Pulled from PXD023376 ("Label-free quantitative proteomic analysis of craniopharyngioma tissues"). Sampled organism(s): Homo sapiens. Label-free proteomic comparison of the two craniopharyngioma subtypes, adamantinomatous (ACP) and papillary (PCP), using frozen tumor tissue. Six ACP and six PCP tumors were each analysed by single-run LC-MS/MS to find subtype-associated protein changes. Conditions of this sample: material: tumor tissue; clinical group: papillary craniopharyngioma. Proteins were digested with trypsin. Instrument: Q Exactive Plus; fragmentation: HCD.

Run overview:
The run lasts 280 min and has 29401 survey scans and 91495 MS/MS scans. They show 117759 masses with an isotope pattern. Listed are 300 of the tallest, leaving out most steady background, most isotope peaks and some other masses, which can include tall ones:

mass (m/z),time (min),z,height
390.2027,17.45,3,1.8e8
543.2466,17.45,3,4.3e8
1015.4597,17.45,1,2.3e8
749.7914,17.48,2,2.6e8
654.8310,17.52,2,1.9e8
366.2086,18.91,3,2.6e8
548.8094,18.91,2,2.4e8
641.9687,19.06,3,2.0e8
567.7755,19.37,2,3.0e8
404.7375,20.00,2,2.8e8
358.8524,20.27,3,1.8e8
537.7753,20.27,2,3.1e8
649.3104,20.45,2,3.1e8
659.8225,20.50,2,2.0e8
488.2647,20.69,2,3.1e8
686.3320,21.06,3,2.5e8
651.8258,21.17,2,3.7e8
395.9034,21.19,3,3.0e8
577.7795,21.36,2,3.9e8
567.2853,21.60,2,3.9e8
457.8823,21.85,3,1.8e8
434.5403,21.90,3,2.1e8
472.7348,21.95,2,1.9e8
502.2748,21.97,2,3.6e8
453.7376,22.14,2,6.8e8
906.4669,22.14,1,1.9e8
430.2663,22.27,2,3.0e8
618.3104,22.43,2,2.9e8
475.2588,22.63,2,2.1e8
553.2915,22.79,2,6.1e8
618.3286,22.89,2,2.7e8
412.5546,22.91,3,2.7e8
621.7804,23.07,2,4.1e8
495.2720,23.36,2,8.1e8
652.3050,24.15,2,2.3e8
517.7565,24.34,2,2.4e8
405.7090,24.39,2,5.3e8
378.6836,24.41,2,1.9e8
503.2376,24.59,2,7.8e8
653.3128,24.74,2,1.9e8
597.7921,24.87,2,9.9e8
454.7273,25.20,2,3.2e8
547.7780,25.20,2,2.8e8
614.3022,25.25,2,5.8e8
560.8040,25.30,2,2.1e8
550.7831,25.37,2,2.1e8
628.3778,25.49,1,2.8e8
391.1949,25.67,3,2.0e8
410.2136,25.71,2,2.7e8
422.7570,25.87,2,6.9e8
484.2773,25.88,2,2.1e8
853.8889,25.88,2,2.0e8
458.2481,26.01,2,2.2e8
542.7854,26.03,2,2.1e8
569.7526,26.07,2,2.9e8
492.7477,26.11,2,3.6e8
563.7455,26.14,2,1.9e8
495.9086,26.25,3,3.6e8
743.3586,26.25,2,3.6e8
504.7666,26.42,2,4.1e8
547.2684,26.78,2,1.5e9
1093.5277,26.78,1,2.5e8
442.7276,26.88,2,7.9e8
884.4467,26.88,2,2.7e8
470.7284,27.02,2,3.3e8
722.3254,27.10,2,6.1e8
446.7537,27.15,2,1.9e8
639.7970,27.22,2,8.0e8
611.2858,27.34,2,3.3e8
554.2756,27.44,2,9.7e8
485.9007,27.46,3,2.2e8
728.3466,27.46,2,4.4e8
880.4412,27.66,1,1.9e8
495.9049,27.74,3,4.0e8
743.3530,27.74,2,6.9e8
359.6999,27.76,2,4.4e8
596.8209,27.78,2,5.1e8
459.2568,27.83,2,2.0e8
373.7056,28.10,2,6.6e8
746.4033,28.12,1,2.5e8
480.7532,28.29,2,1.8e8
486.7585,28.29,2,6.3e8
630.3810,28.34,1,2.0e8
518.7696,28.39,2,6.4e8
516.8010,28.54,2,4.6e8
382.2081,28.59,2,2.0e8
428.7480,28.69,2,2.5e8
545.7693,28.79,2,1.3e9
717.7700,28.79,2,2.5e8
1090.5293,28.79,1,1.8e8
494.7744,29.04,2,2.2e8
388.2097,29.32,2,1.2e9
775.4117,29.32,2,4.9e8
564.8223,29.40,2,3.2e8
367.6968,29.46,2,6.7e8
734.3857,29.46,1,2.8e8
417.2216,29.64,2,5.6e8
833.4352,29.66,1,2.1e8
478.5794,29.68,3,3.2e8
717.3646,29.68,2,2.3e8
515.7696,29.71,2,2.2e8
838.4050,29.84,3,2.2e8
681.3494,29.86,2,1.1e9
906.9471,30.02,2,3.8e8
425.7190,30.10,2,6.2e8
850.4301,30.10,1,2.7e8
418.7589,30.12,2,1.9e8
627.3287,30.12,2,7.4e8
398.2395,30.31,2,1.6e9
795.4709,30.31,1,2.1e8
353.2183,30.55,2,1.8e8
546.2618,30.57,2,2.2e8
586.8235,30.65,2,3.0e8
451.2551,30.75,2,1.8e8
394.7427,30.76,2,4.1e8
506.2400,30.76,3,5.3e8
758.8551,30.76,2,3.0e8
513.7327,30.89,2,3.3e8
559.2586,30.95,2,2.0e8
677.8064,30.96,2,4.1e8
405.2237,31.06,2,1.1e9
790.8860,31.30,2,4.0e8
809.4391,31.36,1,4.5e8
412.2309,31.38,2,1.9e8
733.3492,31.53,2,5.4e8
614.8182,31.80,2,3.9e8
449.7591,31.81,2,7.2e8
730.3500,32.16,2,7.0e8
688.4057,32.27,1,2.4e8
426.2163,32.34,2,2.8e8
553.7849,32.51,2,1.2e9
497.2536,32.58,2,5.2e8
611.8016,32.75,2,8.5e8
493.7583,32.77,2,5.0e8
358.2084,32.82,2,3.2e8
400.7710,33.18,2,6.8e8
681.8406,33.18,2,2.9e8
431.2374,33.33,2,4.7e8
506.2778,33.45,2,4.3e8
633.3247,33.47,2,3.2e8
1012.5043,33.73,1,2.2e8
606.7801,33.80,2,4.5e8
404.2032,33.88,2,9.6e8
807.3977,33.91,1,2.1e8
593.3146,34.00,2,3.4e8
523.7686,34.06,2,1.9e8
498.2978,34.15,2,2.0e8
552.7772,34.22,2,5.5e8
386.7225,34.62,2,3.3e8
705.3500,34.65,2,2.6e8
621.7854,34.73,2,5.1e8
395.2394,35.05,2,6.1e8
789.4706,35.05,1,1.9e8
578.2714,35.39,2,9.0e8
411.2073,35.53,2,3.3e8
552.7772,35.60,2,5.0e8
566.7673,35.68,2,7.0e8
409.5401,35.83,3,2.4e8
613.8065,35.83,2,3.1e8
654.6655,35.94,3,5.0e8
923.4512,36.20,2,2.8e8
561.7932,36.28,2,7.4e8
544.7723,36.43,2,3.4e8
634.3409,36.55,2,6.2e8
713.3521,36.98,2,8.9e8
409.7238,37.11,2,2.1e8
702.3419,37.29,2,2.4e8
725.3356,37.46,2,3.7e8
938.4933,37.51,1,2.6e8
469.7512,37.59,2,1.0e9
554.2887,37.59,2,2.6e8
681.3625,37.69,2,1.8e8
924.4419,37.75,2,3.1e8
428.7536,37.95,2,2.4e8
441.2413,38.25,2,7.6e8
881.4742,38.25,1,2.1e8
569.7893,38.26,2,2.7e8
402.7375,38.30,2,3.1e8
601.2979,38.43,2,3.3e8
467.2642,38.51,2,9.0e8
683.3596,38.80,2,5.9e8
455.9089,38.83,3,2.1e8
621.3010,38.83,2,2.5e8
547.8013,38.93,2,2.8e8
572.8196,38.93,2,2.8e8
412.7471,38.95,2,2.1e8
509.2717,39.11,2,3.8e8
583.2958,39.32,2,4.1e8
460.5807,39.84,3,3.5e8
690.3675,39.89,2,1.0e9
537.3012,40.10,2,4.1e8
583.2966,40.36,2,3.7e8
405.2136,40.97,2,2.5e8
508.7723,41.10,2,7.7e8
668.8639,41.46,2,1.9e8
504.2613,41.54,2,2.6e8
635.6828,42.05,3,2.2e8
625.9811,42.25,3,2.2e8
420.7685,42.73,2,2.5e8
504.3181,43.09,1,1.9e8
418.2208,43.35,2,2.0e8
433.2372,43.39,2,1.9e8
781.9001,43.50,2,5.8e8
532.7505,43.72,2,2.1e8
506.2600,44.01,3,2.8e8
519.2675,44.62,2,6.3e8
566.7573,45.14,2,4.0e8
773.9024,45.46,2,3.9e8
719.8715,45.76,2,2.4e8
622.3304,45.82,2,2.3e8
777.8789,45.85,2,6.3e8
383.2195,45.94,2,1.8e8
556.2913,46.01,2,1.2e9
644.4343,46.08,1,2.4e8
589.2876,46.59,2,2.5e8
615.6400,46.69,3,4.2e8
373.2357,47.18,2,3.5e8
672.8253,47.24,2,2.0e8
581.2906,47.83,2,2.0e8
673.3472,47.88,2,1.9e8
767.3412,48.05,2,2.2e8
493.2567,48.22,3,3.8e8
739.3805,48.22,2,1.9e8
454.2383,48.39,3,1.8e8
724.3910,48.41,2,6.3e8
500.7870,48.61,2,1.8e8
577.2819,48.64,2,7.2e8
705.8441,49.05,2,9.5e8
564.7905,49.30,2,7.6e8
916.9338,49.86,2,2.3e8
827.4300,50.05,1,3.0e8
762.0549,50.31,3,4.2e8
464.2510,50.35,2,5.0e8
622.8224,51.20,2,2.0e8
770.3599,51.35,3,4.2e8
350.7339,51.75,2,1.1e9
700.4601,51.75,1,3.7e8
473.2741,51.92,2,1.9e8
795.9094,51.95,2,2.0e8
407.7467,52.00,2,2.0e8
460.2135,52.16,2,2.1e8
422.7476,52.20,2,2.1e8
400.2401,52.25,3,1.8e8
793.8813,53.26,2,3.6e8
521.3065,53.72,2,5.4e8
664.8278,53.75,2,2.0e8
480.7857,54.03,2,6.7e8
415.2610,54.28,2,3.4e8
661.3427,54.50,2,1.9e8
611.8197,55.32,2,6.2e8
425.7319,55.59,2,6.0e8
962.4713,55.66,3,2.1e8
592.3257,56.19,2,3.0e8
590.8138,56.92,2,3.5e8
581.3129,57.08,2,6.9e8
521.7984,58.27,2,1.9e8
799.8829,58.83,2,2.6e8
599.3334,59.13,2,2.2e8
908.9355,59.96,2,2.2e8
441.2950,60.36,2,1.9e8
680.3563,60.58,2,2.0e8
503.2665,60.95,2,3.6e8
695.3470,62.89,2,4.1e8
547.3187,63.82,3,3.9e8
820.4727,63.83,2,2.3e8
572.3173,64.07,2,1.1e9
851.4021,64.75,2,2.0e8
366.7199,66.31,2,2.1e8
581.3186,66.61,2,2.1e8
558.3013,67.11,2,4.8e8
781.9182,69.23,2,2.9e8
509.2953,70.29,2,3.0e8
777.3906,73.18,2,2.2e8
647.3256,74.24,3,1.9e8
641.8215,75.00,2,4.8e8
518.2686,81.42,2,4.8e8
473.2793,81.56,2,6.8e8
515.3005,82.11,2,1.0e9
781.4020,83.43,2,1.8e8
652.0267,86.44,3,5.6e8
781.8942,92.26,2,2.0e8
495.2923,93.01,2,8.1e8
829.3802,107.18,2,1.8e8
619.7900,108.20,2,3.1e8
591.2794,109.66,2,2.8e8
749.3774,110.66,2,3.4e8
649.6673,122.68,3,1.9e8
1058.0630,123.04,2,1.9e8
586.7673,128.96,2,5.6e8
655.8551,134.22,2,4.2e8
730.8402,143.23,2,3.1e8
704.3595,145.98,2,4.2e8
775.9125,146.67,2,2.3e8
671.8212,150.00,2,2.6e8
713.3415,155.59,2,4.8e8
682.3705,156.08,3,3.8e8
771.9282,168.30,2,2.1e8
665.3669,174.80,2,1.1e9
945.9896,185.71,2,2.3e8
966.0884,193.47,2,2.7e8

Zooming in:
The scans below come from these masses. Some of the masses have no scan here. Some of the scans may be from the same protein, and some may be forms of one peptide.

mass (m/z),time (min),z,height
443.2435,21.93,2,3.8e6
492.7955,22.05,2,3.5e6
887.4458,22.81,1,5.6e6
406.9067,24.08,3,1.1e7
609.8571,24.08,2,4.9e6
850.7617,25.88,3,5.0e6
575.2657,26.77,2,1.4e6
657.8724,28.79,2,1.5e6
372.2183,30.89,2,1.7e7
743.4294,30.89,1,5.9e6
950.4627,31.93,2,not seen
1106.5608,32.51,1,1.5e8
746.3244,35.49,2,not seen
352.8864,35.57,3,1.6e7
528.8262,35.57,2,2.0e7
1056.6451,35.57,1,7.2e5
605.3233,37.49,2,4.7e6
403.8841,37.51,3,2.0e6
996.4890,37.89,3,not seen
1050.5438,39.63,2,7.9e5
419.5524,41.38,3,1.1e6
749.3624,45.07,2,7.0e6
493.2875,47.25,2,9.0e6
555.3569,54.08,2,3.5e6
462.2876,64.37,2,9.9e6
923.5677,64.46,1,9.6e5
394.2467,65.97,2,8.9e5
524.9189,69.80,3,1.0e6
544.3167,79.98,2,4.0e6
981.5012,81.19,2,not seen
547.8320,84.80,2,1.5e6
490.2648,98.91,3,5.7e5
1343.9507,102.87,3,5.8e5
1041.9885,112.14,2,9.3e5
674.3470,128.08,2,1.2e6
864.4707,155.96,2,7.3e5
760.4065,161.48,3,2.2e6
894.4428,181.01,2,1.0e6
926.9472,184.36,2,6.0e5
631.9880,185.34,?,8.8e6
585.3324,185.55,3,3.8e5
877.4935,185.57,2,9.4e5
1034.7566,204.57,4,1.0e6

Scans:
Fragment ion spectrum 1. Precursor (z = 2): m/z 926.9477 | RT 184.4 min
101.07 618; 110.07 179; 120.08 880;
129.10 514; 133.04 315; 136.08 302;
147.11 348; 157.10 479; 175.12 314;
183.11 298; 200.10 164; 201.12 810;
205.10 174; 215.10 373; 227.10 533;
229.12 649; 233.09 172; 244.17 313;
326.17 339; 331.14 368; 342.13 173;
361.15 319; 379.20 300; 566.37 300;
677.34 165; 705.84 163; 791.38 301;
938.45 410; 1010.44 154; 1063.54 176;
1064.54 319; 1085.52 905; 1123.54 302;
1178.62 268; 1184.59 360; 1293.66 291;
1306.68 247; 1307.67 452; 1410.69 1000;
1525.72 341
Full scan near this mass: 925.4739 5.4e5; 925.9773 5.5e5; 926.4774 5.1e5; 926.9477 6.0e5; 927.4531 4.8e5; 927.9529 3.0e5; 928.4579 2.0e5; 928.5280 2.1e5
Identified fragments:
y1 +R: 175.12
y6: 677.34
y7 +N: 791.38
y8 +F: 938.45
y9 +F: 1085.52
y10 +V: 1184.59
y12 +PE: 1410.69
y12^2: 705.84
y13 +D: 1525.72
b2 +EV: 229.12
a2: 201.12
int. VD: 215.10
int. PE: 227.10
int. PEV: 326.17
int. GC(cam)L: 331.14
int. DPE: 342.13
Imm-F: 120.08
Imm-C(cam): 133.04
Sequences that fit:
1) EVVDPEVFFNATGC(cam)LR (confident)
Source protein: Plakophilin-1 (PKP1, Q13835)

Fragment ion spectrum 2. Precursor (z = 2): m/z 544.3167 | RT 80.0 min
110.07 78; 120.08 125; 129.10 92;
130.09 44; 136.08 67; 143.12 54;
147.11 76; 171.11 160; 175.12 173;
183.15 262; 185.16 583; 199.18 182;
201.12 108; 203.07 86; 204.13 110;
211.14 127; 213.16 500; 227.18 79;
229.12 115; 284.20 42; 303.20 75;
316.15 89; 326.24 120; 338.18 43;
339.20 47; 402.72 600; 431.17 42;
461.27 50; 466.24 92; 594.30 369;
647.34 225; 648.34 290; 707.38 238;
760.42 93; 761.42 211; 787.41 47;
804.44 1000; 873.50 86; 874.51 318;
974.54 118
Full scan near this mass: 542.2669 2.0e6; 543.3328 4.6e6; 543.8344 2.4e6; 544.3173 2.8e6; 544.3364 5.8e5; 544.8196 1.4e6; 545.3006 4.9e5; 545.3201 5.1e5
Identified fragments:
y1 +R: 175.12
y2 +Y: 338.18
y3 +Q: 466.24
y4 +Q: 594.30
y5 +L: 707.38
y6 +P: 804.44
y6^2: 402.72
y8 +GL: 974.54
b2 +LG: 171.11
b3 +L: 284.20
y6-NH3: 787.41
a2: 143.12
int. LP-CO: 183.15
int. LP: 211.14
int. PLQ: 339.20
Imm-Y: 136.08
Sequences that fit:
1) LGLPLQQYR (confident)
Source protein: Protein phosphatase Slingshot homolog 3 (SSH3, Q8TE77)
Looks chimeric with: LVLLGESAVGK (2+, m/z 543.33): y1 147.11, y2 204.13, b2 213.16, y3 303.20, b3 326.24, y5 461.27, y7 647.34, y8 760.42, y9 873.50

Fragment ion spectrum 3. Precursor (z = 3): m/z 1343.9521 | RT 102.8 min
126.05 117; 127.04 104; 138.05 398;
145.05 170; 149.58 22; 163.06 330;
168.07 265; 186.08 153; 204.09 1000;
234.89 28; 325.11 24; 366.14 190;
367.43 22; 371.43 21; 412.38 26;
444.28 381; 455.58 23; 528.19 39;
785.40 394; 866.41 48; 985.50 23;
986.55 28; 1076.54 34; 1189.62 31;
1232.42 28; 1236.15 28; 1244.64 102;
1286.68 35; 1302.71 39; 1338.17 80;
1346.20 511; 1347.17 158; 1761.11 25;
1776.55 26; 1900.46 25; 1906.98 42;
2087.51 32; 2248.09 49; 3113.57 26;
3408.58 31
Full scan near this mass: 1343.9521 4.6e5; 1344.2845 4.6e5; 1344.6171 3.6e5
Identified fragments:
y4: 444.28
y7 +PED: 785.40
y9 +SI: 985.50
b9: 866.41
b11 +PI: 1076.54
b12 +L: 1189.62
b13 +L: 1302.71
HexNAc fragment: 138.05
HexNAc-2H2O: 168.07
HexNAc-H2O: 186.08
HexNAc: 204.09
HexHexNAc: 366.14
Hex2HexNAc: 528.19
Y0^2: 1244.64
Y1^2: 1346.20
Sequences that fit:
1) GNVISSHGNPILLN(HexNAc2Hex7)SSIPEDPSIK at M+1 (probable)
Source protein: 5'-nucleotidase (NT5E, P21589)

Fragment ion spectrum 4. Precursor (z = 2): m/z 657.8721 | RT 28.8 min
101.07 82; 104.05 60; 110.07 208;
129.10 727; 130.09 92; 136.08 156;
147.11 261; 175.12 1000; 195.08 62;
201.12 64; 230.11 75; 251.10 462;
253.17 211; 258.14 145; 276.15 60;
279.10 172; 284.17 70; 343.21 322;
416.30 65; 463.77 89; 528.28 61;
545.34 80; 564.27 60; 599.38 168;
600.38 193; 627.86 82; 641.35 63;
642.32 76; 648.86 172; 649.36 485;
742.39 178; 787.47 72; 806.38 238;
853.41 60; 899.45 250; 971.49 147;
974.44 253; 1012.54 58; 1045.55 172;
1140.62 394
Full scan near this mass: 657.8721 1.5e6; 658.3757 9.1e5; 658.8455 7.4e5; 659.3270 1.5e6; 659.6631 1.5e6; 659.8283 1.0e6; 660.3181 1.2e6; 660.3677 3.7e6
Identified fragments:
y1 +R: 175.12
y3 +LK: 416.30
y4 +E: 545.34
y6 +IE: 787.47
y8 +EE: 1045.55
b4: 528.28
b7 +IEE: 899.45
b8 +L: 1012.54
b9 +K: 1140.62
b2-NH3: 253.17
prec-H2O^2: 648.86
prec-NH3^2: 649.36
Sequences that fit:
1) LREEIEELKR (confident)
Source protein: General vesicular transport factor p115 (USO1, O60763)

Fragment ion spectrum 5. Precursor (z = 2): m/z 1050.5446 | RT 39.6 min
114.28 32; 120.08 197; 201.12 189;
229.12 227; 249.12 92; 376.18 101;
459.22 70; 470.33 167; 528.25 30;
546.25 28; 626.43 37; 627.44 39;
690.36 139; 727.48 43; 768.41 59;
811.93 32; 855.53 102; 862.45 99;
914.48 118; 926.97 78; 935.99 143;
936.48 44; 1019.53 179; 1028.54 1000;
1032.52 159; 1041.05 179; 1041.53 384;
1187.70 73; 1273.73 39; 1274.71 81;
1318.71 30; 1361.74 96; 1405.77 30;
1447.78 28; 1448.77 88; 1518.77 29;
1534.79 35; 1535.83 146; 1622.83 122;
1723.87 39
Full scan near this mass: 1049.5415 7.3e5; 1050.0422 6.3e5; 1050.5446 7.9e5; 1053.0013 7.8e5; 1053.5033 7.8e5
Identified fragments:
y4: 470.33
y5 +R: 626.43
y6 +T: 727.48
y11: 1273.73
y13 +SS: 1447.78
y14 +S: 1534.79
b2 +EV: 229.12
b3 +F: 376.18
y17-NH3^2: 926.97
b4-H2O: 459.22
b5-H2O: 546.25
a2: 201.12
prec-NH3^2: 1041.05
Imm-F: 120.08
y5 isotope: 627.44
y13 isotope: 1448.77
Sequences that fit:
1) EVFTSSSSSSSRQ(deam)TRPILK at M+2 (probable)
Source protein: Keratin, type I cytoskeletal 16 (KRT16, P08779) (or a close relative)

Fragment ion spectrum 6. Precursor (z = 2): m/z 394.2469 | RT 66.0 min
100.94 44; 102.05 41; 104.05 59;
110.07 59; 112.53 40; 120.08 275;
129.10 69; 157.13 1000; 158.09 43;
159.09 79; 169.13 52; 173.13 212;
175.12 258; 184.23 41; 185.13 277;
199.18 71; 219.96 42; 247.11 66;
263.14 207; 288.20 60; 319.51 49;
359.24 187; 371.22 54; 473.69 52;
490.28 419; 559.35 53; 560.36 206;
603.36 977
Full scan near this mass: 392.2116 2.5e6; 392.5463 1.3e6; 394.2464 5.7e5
Identified fragments:
y1 +R: 175.12
y2 +L: 288.20
y3 +A: 359.24
y4 +M: 490.28
y5 +L: 603.36
b2 +AI: 185.13
y1-NH3: 158.09
a2: 157.13
Imm-M: 104.05
Sequences that fit:
1) AILMALR (confident)
Source protein: Periodic tryptophan protein 2 homolog (PWP2, Q15269)

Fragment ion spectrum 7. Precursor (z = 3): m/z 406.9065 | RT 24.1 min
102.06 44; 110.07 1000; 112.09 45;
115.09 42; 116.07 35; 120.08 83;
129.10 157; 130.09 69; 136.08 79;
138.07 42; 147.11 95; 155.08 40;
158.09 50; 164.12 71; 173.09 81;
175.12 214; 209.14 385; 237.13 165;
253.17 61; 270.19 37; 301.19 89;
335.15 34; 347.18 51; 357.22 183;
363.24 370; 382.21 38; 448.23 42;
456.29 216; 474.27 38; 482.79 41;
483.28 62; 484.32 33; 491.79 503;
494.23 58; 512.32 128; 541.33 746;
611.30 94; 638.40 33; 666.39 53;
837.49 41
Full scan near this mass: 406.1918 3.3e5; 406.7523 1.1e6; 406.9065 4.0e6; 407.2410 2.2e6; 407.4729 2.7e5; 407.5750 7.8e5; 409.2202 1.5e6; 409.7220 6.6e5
Identified fragments:
y1 +R: 175.12
y4 +PIA: 456.29
y6^2 +LR: 363.24
y8^2 +QE: 491.79
y9^2 +V: 541.33
b2 +HV: 237.13
b4 +QE: 494.23
b6^2 +LR: 382.21
y1-NH3: 158.09
y7-NH3: 837.49
y8-H2O^2: 482.79
y8-NH3^2: 483.28
b3-H2O: 347.18
a2: 209.14
int. LR: 270.19
Imm-E: 102.06
Imm-H: 110.07
Imm-R-NH3: 112.09
Sequences that fit:
1) HVQELRPIAR (confident)
Source protein: Protein phosphatase Slingshot homolog 3 (SSH3, Q8TE77)

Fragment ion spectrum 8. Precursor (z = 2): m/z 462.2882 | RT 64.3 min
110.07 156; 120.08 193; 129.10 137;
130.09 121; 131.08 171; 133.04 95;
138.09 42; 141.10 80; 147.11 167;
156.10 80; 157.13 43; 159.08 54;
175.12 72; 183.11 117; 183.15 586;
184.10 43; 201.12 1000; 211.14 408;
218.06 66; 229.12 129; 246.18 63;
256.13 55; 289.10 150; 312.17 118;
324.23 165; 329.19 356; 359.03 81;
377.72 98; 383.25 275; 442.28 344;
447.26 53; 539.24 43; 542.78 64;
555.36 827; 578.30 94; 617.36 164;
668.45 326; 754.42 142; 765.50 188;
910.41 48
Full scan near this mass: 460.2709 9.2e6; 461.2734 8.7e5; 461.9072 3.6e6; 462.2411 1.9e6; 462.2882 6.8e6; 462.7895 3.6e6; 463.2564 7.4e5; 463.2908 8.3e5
Identified fragments:
y1 +R: 175.12
y3 +PG: 329.19
y4 +L: 442.28
y5 +L: 555.36
y6 +L: 668.45
y7 +P: 765.50
y7^2: 383.25
b2 +SA: 159.08
b3 +P: 256.13
y3-NH3: 312.17
a2: 131.08
int. PLL: 324.23
Sequences that fit:
1) SAPLLLPGR (confident)
Source protein: NAD(P) transhydrogenase, mitochondrial (NNT, Q13423)

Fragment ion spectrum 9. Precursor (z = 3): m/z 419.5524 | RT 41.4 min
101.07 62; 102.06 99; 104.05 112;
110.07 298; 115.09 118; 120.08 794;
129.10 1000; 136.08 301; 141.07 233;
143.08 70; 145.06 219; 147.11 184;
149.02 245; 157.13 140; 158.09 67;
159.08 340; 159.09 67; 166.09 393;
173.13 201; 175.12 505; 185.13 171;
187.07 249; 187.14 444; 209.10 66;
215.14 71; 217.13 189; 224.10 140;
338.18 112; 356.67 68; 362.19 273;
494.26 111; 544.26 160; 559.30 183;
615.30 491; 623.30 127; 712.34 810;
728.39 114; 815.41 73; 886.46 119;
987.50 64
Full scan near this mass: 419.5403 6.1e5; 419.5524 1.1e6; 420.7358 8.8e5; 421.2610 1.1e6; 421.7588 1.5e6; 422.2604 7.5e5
Identified fragments:
y1 +R: 175.12
y4 +THM: 544.26
y5 +A: 615.30
y6 +I: 728.39
y7 +S: 815.41
y8 +A: 886.46
b2 +GE: 187.07
y1-NH3: 158.09
a2: 159.08
Imm-E: 102.06
Imm-M: 104.05
Imm-H: 110.07
Sequences that fit:
1) GEIAASIATHMR (confident)
Source protein: Protein SCO1 homolog, mitochondrial (SCO1, O75880)

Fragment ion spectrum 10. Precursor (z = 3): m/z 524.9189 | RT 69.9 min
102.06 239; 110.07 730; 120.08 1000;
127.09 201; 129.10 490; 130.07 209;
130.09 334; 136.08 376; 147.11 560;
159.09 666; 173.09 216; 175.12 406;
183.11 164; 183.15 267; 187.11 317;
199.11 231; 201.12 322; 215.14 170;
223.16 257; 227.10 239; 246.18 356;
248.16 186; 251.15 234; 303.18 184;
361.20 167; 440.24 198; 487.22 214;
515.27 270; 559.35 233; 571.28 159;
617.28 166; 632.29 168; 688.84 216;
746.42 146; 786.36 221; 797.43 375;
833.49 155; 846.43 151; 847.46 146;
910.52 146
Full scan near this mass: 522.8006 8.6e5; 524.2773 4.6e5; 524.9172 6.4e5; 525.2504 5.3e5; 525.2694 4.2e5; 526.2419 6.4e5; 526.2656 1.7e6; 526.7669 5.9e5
Identified fragments:
y1 +R: 175.12
y2 +Q: 303.18
y3 +H: 440.24
y4 +M: 571.28
y6 +SQ: 786.36
y9^2 +FNW: 617.28
y11^3 +PE: 487.22
a2: 183.15
Imm-E: 102.06
Imm-H: 110.07
Imm-F: 120.08
Imm-W: 159.09
Sequences that fit:
1) IPEFNWSQMHQR (confident)
Source protein: Lipopolysaccharide-responsive and beige-like anchor protein (LRBA, P50851)

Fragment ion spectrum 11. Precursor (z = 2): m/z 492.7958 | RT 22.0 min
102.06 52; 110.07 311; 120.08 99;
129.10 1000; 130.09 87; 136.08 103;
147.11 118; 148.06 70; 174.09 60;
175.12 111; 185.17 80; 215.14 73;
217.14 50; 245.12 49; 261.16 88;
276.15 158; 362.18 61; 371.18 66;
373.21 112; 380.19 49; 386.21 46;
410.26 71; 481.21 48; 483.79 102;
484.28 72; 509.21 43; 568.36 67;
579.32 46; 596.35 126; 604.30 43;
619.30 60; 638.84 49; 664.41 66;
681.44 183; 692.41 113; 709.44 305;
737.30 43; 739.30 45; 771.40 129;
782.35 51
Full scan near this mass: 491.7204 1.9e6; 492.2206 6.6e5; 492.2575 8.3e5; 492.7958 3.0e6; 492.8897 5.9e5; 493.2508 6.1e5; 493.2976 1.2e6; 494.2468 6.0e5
Identified fragments:
y1 +E: 148.06
y2 +K: 276.15
b3 +QTR: 386.21
b5 +PI: 596.35
b6 +L: 709.44
b5-NH3: 579.32
b6-NH3: 692.41
b7-H2O^2: 410.26
a5: 568.36
a6: 681.44
prec-H2O^2: 483.79
prec-NH3^2: 484.28
Imm-E: 102.06
Sequences that fit:
1) QTRPILKE (confident)
Source protein: Keratin, type I cytoskeletal 16 (KRT16, P08779) (or a close relative)

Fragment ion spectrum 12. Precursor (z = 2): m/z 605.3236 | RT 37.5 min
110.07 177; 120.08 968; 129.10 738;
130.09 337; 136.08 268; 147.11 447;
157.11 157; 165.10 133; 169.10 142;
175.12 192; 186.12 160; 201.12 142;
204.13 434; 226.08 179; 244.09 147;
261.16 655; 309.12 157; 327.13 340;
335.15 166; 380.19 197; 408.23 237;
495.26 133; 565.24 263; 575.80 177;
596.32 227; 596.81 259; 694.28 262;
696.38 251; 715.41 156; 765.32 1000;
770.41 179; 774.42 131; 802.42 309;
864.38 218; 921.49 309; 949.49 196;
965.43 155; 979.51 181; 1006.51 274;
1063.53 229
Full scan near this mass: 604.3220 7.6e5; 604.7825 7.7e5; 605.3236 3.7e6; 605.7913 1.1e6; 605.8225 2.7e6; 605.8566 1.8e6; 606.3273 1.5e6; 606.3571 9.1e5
Identified fragments:
y1 +K: 147.11
y2 +G: 204.13
y3 +G: 261.16
y4 +F: 408.23
y5 +S: 495.26
b8: 802.42
b9 +F: 949.49
b10 +G: 1006.51
b11 +G: 1063.53
y1-H2O: 129.10
y1-NH3: 130.09
y2-H2O: 186.12
a8: 774.42
a9: 921.49
prec-H2O^2: 596.32
prec-NH3^2: 596.81
Imm-F: 120.08
Sequences that fit:
1) RPVGASFSFGGK (probable)
Source protein: Protein transport protein Sec31A (SEC31A, O94979)

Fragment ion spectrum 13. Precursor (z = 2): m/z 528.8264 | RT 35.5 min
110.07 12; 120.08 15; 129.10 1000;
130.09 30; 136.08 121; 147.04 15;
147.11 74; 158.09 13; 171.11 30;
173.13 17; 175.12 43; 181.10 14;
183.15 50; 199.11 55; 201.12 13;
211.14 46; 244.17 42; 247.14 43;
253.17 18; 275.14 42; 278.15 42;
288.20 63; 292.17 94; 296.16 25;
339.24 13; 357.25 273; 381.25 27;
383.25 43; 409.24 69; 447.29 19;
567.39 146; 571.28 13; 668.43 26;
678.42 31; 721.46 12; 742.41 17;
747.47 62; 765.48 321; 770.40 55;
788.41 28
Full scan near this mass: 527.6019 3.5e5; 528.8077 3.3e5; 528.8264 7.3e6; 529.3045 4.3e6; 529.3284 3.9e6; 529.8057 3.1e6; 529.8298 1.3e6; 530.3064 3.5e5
Identified fragments:
y1 +K: 147.11
y3 +PI: 357.25
y5 +PI: 567.39
y6 +T: 668.43
y7 +P: 765.48
y7^2: 383.25
y8^2 +K: 447.29
b2 +YK: 292.17
y1-H2O: 129.10
y1-NH3: 130.09
y3-H2O: 339.24
y7-H2O: 747.47
b2-NH3: 275.14
int. PT-CO: 171.11
int. PT-H2O: 181.10
int. PI-CO: 183.15
int. PT: 199.11
int. PI: 211.14
int. PTP-H2O: 278.15
int. PTP: 296.16
int. PTPI: 409.24
Imm-Y: 136.08
Sequences that fit:
1) YKPTPIPIK (confident)
Source protein: Desmoglein-2 (DSG2, Q14126)

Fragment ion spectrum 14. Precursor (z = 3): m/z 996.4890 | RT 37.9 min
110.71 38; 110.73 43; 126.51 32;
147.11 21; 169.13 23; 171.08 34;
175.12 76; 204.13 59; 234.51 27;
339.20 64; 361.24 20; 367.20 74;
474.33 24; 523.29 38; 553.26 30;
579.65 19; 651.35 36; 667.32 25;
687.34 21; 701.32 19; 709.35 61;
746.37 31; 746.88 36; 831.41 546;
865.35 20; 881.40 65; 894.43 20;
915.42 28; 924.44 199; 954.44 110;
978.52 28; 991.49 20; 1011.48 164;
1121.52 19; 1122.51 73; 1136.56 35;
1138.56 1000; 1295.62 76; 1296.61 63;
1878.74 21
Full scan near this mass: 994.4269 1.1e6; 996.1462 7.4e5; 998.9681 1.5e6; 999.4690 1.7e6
Identified fragments: no ion series assigned
Sequences that fit: unassigned

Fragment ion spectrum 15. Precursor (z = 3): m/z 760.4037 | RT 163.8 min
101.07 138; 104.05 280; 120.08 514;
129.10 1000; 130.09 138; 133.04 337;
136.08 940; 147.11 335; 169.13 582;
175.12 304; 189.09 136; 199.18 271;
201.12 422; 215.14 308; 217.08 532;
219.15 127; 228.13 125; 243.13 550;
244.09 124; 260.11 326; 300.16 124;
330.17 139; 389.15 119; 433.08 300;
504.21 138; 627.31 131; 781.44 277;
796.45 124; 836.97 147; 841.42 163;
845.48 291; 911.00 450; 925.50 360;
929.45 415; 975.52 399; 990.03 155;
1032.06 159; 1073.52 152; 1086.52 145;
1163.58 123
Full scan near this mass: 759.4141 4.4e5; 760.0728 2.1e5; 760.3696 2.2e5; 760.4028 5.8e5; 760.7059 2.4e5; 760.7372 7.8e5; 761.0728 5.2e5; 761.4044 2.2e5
Identified fragments:
y1 +K: 147.11
y13^2: 781.44
y14^2 +Q: 845.48
y15^2 +M: 911.00
y16^2 +E: 975.52
y17^2 +L: 1032.06
b2 +TD: 217.08
b3 +L: 330.17
y1-H2O: 129.10
y1-NH3: 130.09
y14-NH3^2: 836.97
a2: 189.09
int. IEG: 300.16
int. EMQ: 389.15
Imm-Q: 101.07
Imm-M: 104.05
Imm-Y: 136.08
Sequences that fit:
1) TDLEMQIEGLKEELAYLRK (probable)
Source protein: Keratin, type I cytoskeletal 16 (KRT16, P08779) (or a close relative)

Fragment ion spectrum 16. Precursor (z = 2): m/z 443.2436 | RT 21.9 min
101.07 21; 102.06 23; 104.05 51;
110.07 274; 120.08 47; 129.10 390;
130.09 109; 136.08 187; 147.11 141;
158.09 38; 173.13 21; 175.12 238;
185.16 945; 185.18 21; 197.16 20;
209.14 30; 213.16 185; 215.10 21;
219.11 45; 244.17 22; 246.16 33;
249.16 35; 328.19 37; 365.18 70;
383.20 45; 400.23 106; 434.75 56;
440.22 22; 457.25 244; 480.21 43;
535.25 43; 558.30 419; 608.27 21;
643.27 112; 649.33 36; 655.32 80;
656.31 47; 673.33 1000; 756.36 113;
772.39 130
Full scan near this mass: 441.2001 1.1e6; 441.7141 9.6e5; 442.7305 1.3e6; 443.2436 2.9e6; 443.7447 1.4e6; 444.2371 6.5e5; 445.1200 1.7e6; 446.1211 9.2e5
Identified fragments:
y1 +R: 175.12
y2 +A: 246.16
y4 +PG: 400.23
y5 +G: 457.25
y6 +T: 558.30
y7 +D: 673.33
y8 +V: 772.39
b2 +LV: 213.16
b3 +D: 328.19
y1-NH3: 158.09
y4-NH3: 383.20
y5-NH3: 440.22
y7-H2O: 655.32
a2: 185.16
int. VD: 215.10
Sequences that fit:
1) LVDTGPGAR (confident)
Source protein: Collagen alpha-1(VII) chain (COL7A1, Q02388)

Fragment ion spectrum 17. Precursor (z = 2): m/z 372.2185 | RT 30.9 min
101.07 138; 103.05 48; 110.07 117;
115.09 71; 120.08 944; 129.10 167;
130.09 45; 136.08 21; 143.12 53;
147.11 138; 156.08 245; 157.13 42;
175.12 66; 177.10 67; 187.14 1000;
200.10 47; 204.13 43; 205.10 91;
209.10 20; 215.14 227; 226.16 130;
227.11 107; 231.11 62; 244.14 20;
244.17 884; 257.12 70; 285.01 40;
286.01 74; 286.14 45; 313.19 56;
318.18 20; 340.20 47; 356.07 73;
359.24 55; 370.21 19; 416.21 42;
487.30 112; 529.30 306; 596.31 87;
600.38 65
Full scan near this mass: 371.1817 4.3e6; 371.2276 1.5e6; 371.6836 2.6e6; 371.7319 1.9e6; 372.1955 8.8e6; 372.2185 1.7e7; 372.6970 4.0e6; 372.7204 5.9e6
Identified fragments:
y1 +K: 147.11
y2 +P: 244.17
y4 +GD: 416.21
y5 +L: 529.30
b2 +TL: 215.14
y1-H2O: 129.10
y1-NH3: 130.09
y2-H2O: 226.16
a2: 187.14
int. LGD: 286.14
Sequences that fit:
1) TLLGDPK (probable)
Source protein: Glutathione hydrolase 1 proenzyme (GGT1, P19440) (or a close relative)

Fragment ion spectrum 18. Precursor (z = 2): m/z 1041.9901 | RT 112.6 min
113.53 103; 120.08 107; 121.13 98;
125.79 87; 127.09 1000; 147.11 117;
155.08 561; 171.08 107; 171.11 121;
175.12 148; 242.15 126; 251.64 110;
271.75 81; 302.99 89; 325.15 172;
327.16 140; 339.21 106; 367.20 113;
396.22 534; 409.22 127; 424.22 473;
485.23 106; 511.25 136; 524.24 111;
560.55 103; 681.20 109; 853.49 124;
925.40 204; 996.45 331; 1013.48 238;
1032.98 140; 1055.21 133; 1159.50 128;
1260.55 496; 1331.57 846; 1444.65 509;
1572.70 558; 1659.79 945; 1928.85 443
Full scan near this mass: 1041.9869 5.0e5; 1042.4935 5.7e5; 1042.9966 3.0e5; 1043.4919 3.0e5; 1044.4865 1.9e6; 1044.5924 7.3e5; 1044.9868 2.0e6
Identified fragments:
y1 +R: 175.12
y3 +SF: 409.22
y4 +D: 524.24
y8: 925.40
y9 +A: 996.45
y10 +Y: 1159.50
y11 +T: 1260.55
y12 +A: 1331.57
y13 +L: 1444.65
y15 +GA: 1572.70
y16 +S: 1659.79
y20^2: 1013.48
b2 +GP: 155.08
b4 +P(ox)G: 325.15
b5 +V: 424.22
b6 +S: 511.25
a2: 127.09
a5: 396.22
prec-H2O^2: 1032.98
int. P(ox)G: 171.08
int. GAL: 242.15
int. PP(ox)GV: 367.20
int. P(ox)GVSGA: 485.23
Imm-F: 120.08
Sequences that fit:
1) GPP(ox)GVSGALATYAAENSDSFR (likely)
Source protein: Collagen alpha-1(XVII) chain (COL17A1, Q9UMD9), if the peptide is right

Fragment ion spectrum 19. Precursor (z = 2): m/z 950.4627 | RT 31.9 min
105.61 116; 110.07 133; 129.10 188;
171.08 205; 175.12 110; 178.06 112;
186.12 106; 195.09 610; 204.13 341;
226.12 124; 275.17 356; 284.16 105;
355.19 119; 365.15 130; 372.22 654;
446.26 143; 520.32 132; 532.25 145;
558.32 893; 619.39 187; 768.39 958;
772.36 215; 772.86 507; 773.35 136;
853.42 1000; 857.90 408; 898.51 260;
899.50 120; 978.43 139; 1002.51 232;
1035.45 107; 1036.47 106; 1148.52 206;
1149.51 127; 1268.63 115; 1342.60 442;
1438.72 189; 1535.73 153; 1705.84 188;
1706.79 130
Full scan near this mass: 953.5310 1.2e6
Identified fragments:
y2 +GK: 204.13
y3 +A: 275.17
y6 +P(ox)GL: 558.32
y15: 1438.72
y16^2 +P: 768.39
y18 +P(ox)G: 1705.84
y18^2: 853.42
b2 +GH: 195.09
b4 +P(ox)G: 365.15
b14: 1342.60
y1-H2O: 129.10
y2-H2O: 186.12
int. P(ox)G: 171.08
int. P(ox)GLA: 355.19
Imm-H: 110.07
Sequences that fit:
1) GHP(ox)GPP(ox)GP(ox)P(ox)GEQGLP(ox)GLAGK (possible)
Source protein: Collagen alpha-1(V) chain (COL5A1, P20908), if the peptide is right

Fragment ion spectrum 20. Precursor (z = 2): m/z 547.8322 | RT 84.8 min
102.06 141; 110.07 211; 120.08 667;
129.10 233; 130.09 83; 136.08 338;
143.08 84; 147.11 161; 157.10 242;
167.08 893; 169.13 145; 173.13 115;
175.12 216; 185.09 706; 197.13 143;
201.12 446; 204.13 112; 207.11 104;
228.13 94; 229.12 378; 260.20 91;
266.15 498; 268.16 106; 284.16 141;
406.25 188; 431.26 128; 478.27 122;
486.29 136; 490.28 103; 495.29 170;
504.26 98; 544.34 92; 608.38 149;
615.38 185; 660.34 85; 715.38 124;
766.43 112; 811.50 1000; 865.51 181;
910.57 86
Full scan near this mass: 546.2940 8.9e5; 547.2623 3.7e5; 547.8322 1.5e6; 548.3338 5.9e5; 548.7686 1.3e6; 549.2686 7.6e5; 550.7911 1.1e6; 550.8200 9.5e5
Identified fragments:
y1 +K: 147.11
y2 +G: 204.13
y4 +NI: 431.26
y5 +L: 544.34
y6 +A: 615.38
y8 +PV: 811.50
y8^2: 406.25
y9 +V: 910.57
b2 +PS: 185.09
b3 +V: 284.16
y1-H2O: 129.10
y1-NH3: 130.09
b2-H2O: 167.08
b3-H2O: 266.15
a2: 157.10
int. VP-CO: 169.13
int. VP: 197.13
int. LN: 228.13
int. PVA: 268.16
int. PVALN: 495.29
int. PVALNI: 608.38
Sequences that fit:
1) PSVPVALNIGK (confident)
Source protein: ATP-dependent RNA helicase A (DHX9, Q08211)

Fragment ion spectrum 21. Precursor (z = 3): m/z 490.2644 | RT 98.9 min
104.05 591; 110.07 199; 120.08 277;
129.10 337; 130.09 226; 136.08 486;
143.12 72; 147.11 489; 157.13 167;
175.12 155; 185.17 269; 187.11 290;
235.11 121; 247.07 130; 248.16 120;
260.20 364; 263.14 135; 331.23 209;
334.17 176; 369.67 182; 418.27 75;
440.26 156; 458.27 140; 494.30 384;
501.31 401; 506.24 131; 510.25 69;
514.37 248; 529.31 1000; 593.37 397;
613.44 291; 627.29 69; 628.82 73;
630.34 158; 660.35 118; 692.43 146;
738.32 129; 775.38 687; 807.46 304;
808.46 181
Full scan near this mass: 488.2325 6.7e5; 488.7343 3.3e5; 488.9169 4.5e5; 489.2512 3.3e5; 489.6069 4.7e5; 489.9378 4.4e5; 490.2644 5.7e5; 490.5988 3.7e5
Identified fragments:
y1 +K: 147.11
y2 +T: 248.16
y4 +GI: 418.27
y6 +PD: 630.34
y11^2: 628.82
y1-H2O: 129.10
y1-NH3: 130.09
a2: 185.17
Imm-H: 110.07
Imm-F: 120.08
Sequences that fit:
1) VLDFHNLPDGITK (probable)
Source protein: Collagen alpha-1(V) chain (COL5A1, P20908)

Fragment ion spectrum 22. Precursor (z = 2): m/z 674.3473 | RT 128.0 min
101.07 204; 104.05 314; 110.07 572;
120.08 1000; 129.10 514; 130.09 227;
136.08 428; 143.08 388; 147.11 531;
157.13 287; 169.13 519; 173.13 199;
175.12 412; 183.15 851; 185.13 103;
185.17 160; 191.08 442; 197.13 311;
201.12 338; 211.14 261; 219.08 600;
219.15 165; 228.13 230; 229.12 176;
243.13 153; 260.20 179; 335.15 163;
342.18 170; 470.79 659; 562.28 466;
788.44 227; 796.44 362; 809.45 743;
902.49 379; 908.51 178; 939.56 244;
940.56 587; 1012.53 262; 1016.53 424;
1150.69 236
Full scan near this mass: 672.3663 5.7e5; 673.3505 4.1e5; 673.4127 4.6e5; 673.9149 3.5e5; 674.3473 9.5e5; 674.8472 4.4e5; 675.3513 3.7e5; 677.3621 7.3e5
Identified fragments:
y1 +R: 175.12
y2 +C(cam): 335.15
y4 +NL: 562.28
y6 +II: 788.44
y7 +N: 902.49
y8 +N: 1016.53
b2 +SM: 219.08
a2: 191.08
int. LNN: 342.18
Imm-M: 104.05
Sequences that fit:
1) SMLNNIINLC(cam)R (confident)
Source protein: Plakophilin-1 (PKP1, Q13835)

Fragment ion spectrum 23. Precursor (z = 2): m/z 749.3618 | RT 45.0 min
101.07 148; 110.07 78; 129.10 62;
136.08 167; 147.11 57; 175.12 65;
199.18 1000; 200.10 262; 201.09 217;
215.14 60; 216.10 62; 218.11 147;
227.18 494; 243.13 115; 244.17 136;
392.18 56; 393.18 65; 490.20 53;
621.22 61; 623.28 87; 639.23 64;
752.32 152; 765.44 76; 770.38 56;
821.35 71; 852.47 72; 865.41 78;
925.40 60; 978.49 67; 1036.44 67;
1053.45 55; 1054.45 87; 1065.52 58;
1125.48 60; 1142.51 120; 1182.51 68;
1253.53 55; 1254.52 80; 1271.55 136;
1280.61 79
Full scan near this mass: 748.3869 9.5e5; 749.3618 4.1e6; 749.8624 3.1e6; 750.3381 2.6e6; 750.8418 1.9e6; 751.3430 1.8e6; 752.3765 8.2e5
Identified fragments:
y2 +QA: 218.11
y7: 770.38
y11: 1142.51
y12 +E: 1271.55
b2 +LL: 227.18
b8: 865.41
b9 +L: 978.49
b10 +S: 1065.52
b12 +SQ: 1280.61
y2-H2O: 200.10
y2-NH3: 201.09
y11-NH3: 1125.48
y12-H2O: 1253.53
y12-NH3: 1254.52
a2: 199.18
int. LE-CO: 215.14
int. SQ: 216.10
int. LE: 243.13
Imm-Q: 101.07
Imm-H: 110.07
Sequences that fit:
1) LLEGEDAHLSSQQA (confident)
Source protein: Keratin, type I cytoskeletal 16 (KRT16, P08779) (or a close relative)

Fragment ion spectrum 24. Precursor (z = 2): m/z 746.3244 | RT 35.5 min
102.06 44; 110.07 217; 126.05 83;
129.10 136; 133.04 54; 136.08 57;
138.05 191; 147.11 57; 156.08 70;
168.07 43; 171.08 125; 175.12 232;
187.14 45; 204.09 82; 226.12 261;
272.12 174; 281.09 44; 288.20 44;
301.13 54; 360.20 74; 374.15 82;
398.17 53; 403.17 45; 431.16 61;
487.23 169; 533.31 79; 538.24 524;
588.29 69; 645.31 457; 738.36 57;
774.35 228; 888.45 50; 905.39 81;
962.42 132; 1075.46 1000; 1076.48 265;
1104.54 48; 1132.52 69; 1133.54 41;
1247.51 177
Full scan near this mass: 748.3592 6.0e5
Identified fragments:
y1 +R: 175.12
y3 +GQ: 360.20
y5 +PM: 588.29
y6 +G: 645.31
y7 +E: 774.35
y8 +M: 905.39
y9 +G: 962.42
y10 +P(ox): 1075.46
y10^2: 538.24
y12 +GD: 1247.51
b3-H2O: 226.12
b5-H2O: 398.17
int. P(ox)G: 171.08
int. VGD: 272.12
int. P(ox)GME: 431.16
Imm-E: 102.06
Sequences that fit:
1) GSVGDP(ox)GMEGPMGQR at M+1 (confident)
Source protein: Collagen alpha-1(XVII) chain (COL17A1, Q9UMD9)

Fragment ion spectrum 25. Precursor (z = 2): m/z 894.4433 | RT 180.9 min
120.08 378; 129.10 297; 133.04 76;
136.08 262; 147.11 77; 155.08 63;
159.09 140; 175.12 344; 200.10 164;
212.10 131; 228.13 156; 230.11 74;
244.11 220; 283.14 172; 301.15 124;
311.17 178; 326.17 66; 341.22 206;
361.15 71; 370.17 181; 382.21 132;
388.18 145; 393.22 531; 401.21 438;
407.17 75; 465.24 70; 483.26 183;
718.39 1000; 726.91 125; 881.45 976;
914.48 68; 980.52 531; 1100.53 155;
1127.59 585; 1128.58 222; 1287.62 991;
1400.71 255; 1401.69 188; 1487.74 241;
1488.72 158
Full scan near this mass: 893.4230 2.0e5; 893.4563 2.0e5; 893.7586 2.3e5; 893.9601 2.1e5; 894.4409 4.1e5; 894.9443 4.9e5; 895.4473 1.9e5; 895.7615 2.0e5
Identified fragments:
y1 +R: 175.12
y3 +FA: 393.22
y6 +PLD: 718.39
y7 +Y: 881.45
y8 +V: 980.52
y9 +F: 1127.59
y10 +C(cam): 1287.62
y11 +L: 1400.71
y12 +S: 1487.74
b3 +AGA: 200.10
b4 +T: 301.15
b5 +S: 388.18
b4-H2O: 283.14
b5-H2O: 370.17
b6-H2O: 483.26
int. GAT-H2O: 212.10
int. GAT: 230.11
int. PLD: 326.17
int. SLC(cam): 361.15
int. C(cam)FV: 407.17
Imm-F: 120.08
Imm-C(cam): 133.04
Imm-Y: 136.08
Sequences that fit:
1) AGATSLC(cam)FVYPLDFAR (confident)
Source protein: ADP/ATP translocase 2 (SLC25A5, P05141) (or a close relative)

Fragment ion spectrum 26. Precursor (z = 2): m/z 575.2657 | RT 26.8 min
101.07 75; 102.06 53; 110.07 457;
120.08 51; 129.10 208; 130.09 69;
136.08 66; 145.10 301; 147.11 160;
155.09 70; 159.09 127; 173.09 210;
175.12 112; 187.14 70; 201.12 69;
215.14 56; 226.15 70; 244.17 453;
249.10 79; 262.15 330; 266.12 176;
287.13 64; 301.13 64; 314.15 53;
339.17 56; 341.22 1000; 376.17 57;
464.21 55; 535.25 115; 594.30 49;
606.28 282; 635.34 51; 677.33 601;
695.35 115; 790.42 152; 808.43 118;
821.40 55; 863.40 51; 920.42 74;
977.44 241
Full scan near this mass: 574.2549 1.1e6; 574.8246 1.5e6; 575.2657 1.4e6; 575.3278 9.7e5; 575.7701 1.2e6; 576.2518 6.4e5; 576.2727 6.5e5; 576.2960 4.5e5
Identified fragments:
y1 +R: 175.12
y2 +S: 262.15
y4 +SD: 464.21
y5 +A: 535.25
y6 +A: 606.28
y7 +A: 677.33
y8 +W: 863.40
y9 +G: 920.42
y10 +G: 977.44
b2 +TA: 173.09
b4 +GG: 287.13
a2: 145.10
int. GGW: 301.13
Imm-W: 159.09
Sequences that fit:
1) TAGGWAAASDSR (confident)
Source protein: Glutathione hydrolase 1 proenzyme (GGT1, P19440) (or a close relative)

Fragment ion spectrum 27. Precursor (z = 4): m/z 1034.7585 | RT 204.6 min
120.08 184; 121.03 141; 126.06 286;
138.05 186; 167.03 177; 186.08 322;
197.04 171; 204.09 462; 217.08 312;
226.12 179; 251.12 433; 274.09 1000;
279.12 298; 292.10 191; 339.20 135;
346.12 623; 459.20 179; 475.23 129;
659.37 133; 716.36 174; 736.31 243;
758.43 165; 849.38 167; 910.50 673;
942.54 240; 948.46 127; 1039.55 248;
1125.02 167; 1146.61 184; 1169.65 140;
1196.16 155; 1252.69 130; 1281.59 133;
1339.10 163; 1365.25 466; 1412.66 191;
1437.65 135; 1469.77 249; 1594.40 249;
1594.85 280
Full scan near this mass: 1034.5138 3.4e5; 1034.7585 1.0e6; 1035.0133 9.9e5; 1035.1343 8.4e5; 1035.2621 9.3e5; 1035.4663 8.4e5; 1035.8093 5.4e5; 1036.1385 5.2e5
Identified fragments:
y6: 736.31
y7 +L: 849.38
y8 +V: 948.46
Imm-F: 120.08
Sequences that fit:
1) SLPEEINFIHSVFDAELSQLQTQVGDTSVVLSMDNNR at M+3 (unlikely)
2) SLPEEIN(deam)FIHSVFDAELSQLQTQVGDTSVVLSMDNNR at M+2 (unlikely)
Source protein: Keratin, type II cytoskeletal 75 (KRT75, O95678) (or a close relative), if the peptide is right

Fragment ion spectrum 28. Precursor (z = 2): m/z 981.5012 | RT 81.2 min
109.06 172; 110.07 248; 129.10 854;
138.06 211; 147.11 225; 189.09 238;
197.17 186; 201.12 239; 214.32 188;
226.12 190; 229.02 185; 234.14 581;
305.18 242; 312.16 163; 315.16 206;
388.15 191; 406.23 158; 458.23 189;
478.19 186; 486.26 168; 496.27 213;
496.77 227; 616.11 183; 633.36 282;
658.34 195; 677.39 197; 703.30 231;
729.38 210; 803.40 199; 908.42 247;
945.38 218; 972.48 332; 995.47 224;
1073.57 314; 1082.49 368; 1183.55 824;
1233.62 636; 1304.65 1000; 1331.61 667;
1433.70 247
Identified fragments:
y1 +K: 147.11
y2 +S: 234.14
y3 +A: 305.18
y4 +T: 406.23
y6 +NL: 633.36
y12: 1233.62
y13 +A: 1304.65
y14 +E: 1433.70
b3 +KDA: 315.16
b6 +TLE: 658.34
b7 +A: 729.38
y1-H2O: 129.10
b2-H2O: 226.12
prec-H2O^2: 972.48
Sequences that fit:
1) KDATLEAC(cam)AGALQNLTASK (confident)
Source protein: Plakophilin-1 (PKP1, Q13835)

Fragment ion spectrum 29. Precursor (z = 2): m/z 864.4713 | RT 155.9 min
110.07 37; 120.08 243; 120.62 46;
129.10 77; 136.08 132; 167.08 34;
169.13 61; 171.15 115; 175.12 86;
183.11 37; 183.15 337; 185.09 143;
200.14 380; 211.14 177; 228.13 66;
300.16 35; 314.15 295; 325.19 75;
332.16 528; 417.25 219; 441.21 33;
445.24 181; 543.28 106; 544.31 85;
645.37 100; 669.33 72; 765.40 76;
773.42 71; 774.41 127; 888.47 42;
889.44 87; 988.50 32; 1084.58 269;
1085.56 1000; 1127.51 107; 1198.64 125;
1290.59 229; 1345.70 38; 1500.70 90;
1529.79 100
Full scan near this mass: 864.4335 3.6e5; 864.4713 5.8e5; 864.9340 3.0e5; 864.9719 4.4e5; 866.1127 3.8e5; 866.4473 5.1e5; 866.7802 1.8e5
Identified fragments:
y1 +R: 175.12
y7: 645.37
y8 +Q(deam): 774.41
y9 +D: 889.44
y10 +V: 988.50
y11 +P: 1085.56
y11^2: 543.28
y12 +L: 1198.64
y13 +F: 1345.70
y15 +PS: 1529.79
y15^2: 765.40
a2: 171.15
int. PSF-H2O: 314.15
int. PSF: 332.16
int. PSFL: 445.24
Imm-F: 120.08
Sequences that fit:
1) VVPSFLPVDQ(deam)GGSLVGR (confident)
Source protein: Desmoglein-2 (DSG2, Q14126)

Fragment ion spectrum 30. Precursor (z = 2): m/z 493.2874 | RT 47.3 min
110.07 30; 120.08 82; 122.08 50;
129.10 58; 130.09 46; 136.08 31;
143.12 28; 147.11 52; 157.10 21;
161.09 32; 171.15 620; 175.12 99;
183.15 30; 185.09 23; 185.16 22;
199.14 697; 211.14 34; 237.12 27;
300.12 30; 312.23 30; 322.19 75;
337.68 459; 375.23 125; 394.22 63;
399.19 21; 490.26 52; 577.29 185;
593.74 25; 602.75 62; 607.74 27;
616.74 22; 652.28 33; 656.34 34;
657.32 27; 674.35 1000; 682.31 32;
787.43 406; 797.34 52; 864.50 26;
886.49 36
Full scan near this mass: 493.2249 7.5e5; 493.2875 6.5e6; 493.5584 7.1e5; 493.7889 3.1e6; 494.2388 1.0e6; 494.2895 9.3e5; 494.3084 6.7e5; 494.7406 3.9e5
Identified fragments:
y1 +R: 175.12
y3 +VT: 375.23
y4 +D: 490.26
y5 +S: 577.29
y6 +P: 674.35
y6^2: 337.68
y7 +L: 787.43
y7^2: 394.22
y8 +V: 886.49
b2 +VV: 199.14
b3 +L: 312.23
y4-NH3^2: 237.12
y6-H2O: 656.34
y6-NH3: 657.32
a2: 171.15
int. PS-CO: 157.10
int. LP-CO: 183.15
int. PS: 185.09
int. LP: 211.14
int. PSD: 300.12
int. PSDV: 399.19
Sequences that fit:
1) VVLPSDVTR (confident)
Source protein: Collagen alpha-1(VII) chain (COL7A1, Q02388)

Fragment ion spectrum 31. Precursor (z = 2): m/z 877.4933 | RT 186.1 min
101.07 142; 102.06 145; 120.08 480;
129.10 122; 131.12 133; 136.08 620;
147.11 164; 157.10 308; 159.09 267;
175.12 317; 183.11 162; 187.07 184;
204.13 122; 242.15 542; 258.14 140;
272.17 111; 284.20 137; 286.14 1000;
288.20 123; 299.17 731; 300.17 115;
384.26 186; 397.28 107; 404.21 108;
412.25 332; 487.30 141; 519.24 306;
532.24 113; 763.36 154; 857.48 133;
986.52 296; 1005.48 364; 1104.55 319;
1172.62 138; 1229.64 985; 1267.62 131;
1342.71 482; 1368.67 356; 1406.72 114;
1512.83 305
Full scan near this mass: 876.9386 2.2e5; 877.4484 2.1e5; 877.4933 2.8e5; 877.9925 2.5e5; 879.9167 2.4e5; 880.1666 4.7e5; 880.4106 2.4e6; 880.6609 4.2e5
Identified fragments:
y1 +R: 175.12
y2 +L: 288.20
y4 +AQ: 487.30
y7 +EQL: 857.48
y8 +E: 986.52
y10 +SV: 1172.62
y11 +G: 1229.64
y12 +I: 1342.71
y14 +GL: 1512.83
b2 +IQ: 242.15
b3 +G: 299.17
b4 +L: 412.25
a4: 384.26
int. IGS: 258.14
int. GLI: 284.20
Imm-Q: 101.07
Imm-E: 102.06
Sequences that fit:
1) IQGLIGSVEEQLAQLR (confident)
Source protein: Keratin, type I cytoskeletal 16 (KRT16, P08779) (or a close relative)

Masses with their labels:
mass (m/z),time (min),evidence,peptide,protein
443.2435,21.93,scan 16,LVDTGPGAR,COL7A1
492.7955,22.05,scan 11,QTRPILKE,KRT16 (or a close relative)
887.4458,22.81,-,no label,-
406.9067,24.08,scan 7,HVQELRPIAR,SSH3
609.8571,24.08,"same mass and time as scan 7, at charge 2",HVQELRPIAR,SSH3
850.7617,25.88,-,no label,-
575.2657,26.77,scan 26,TAGGWAAASDSR,GGT1 (or a close relative)
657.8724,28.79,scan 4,LREEIEELKR,USO1
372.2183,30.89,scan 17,TLLGDPK,GGT1 (or a close relative)
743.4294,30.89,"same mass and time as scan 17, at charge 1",TLLGDPK,GGT1 (or a close relative)
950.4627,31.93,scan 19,GHP(ox)GPP(ox)GP(ox)P(ox)GEQGLP(ox)GLAGK (only a guess),"COL5A1, if the peptide is right"
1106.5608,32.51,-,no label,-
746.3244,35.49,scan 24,GSVGDP(ox)GMEGPMGQR at M+1,COL17A1
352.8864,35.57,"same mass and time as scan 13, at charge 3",YKPTPIPIK,DSG2
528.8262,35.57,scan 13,YKPTPIPIK,DSG2
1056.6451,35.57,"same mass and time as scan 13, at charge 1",YKPTPIPIK,DSG2
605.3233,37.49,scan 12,RPVGASFSFGGK,SEC31A
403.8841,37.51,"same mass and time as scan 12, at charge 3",RPVGASFSFGGK,SEC31A
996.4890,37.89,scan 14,no label,-
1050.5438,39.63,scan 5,EVFTSSSSSSSRQ(deam)TRPILK at M+2,KRT16 (or a close relative)
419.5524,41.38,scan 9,GEIAASIATHMR,SCO1
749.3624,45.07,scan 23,LLEGEDAHLSSQQA,KRT16 (or a close relative)
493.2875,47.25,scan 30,VVLPSDVTR,COL7A1
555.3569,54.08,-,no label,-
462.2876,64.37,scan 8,SAPLLLPGR,NNT
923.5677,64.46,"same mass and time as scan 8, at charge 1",SAPLLLPGR,NNT
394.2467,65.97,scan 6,AILMALR,PWP2
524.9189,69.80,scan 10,IPEFNWSQMHQR,LRBA
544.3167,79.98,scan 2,LGLPLQQYR,SSH3
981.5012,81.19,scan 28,KDATLEAC(cam)AGALQNLTASK,PKP1
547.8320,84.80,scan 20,PSVPVALNIGK,DHX9
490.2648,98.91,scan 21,VLDFHNLPDGITK,COL5A1
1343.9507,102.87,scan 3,GNVISSHGNPILLN(HexNAc2Hex7)SSIPEDPSIK at M+1,NT5E
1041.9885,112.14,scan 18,GPP(ox)GVSGALATYAAENSDSFR (uncertain),"COL17A1, if the peptide is right"
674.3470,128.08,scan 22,SMLNNIINLC(cam)R,PKP1
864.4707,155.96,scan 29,VVPSFLPVDQ(deam)GGSLVGR,DSG2
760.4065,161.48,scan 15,TDLEMQIEGLKEELAYLRK,KRT16 (or a close relative)
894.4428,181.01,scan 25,AGATSLC(cam)FVYPLDFAR,SLC25A5 (or a close relative)
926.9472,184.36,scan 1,EVVDPEVFFNATGC(cam)LR,PKP1
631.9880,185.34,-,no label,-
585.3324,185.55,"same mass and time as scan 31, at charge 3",IQGLIGSVEEQLAQLR,KRT16 (or a close relative)
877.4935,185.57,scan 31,IQGLIGSVEEQLAQLR,KRT16 (or a close relative)
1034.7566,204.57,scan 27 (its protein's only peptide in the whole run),SLPEEINFIHSVFDAELSQLQTQVGDTSVVLSMDNNR at M+3 (only a guess),"KRT75 (or a close relative), if the peptide is right (rests on one peptide)"

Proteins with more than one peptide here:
- Scans 1, 22 and 28: 3 peptides of Plakophilin-1 (PKP1, Q13835). These scans cover residues 396-411, 561-579 and 683-693 of its 747 residues.
- Scans 2 and 7: 2 peptides of Protein phosphatase Slingshot homolog 3 (SSH3, Q8TE77). These scans cover residues 304-312 and 442-451 of its 659 residues.
- Scans 5, 11, 15, 23 and 31: 5 peptides of Keratin, type I cytoskeletal 16 (KRT16, P08779). These scans cover residues 235-253, 375-390, 420-433 and 442-461 of its 473 residues. 1 of the peptides could also come from a close relative.
- Scans 13 and 29: 2 peptides of Desmoglein-2 (DSG2, Q14126). These scans cover residues 368-376 and 668-684 of its 1118 residues.
- Scans 16 and 30: 2 peptides of Collagen alpha-1(VII) chain (COL7A1, Q02388). These scans cover residues 460-468 and 1708-1716 of its 2944 residues.
- Scans 17 and 26: 2 peptides of Glutathione hydrolase 1 proenzyme (GGT1, P19440). These scans cover residues 328-334 and 550-561 of its 569 residues. Each could also come from a close relative.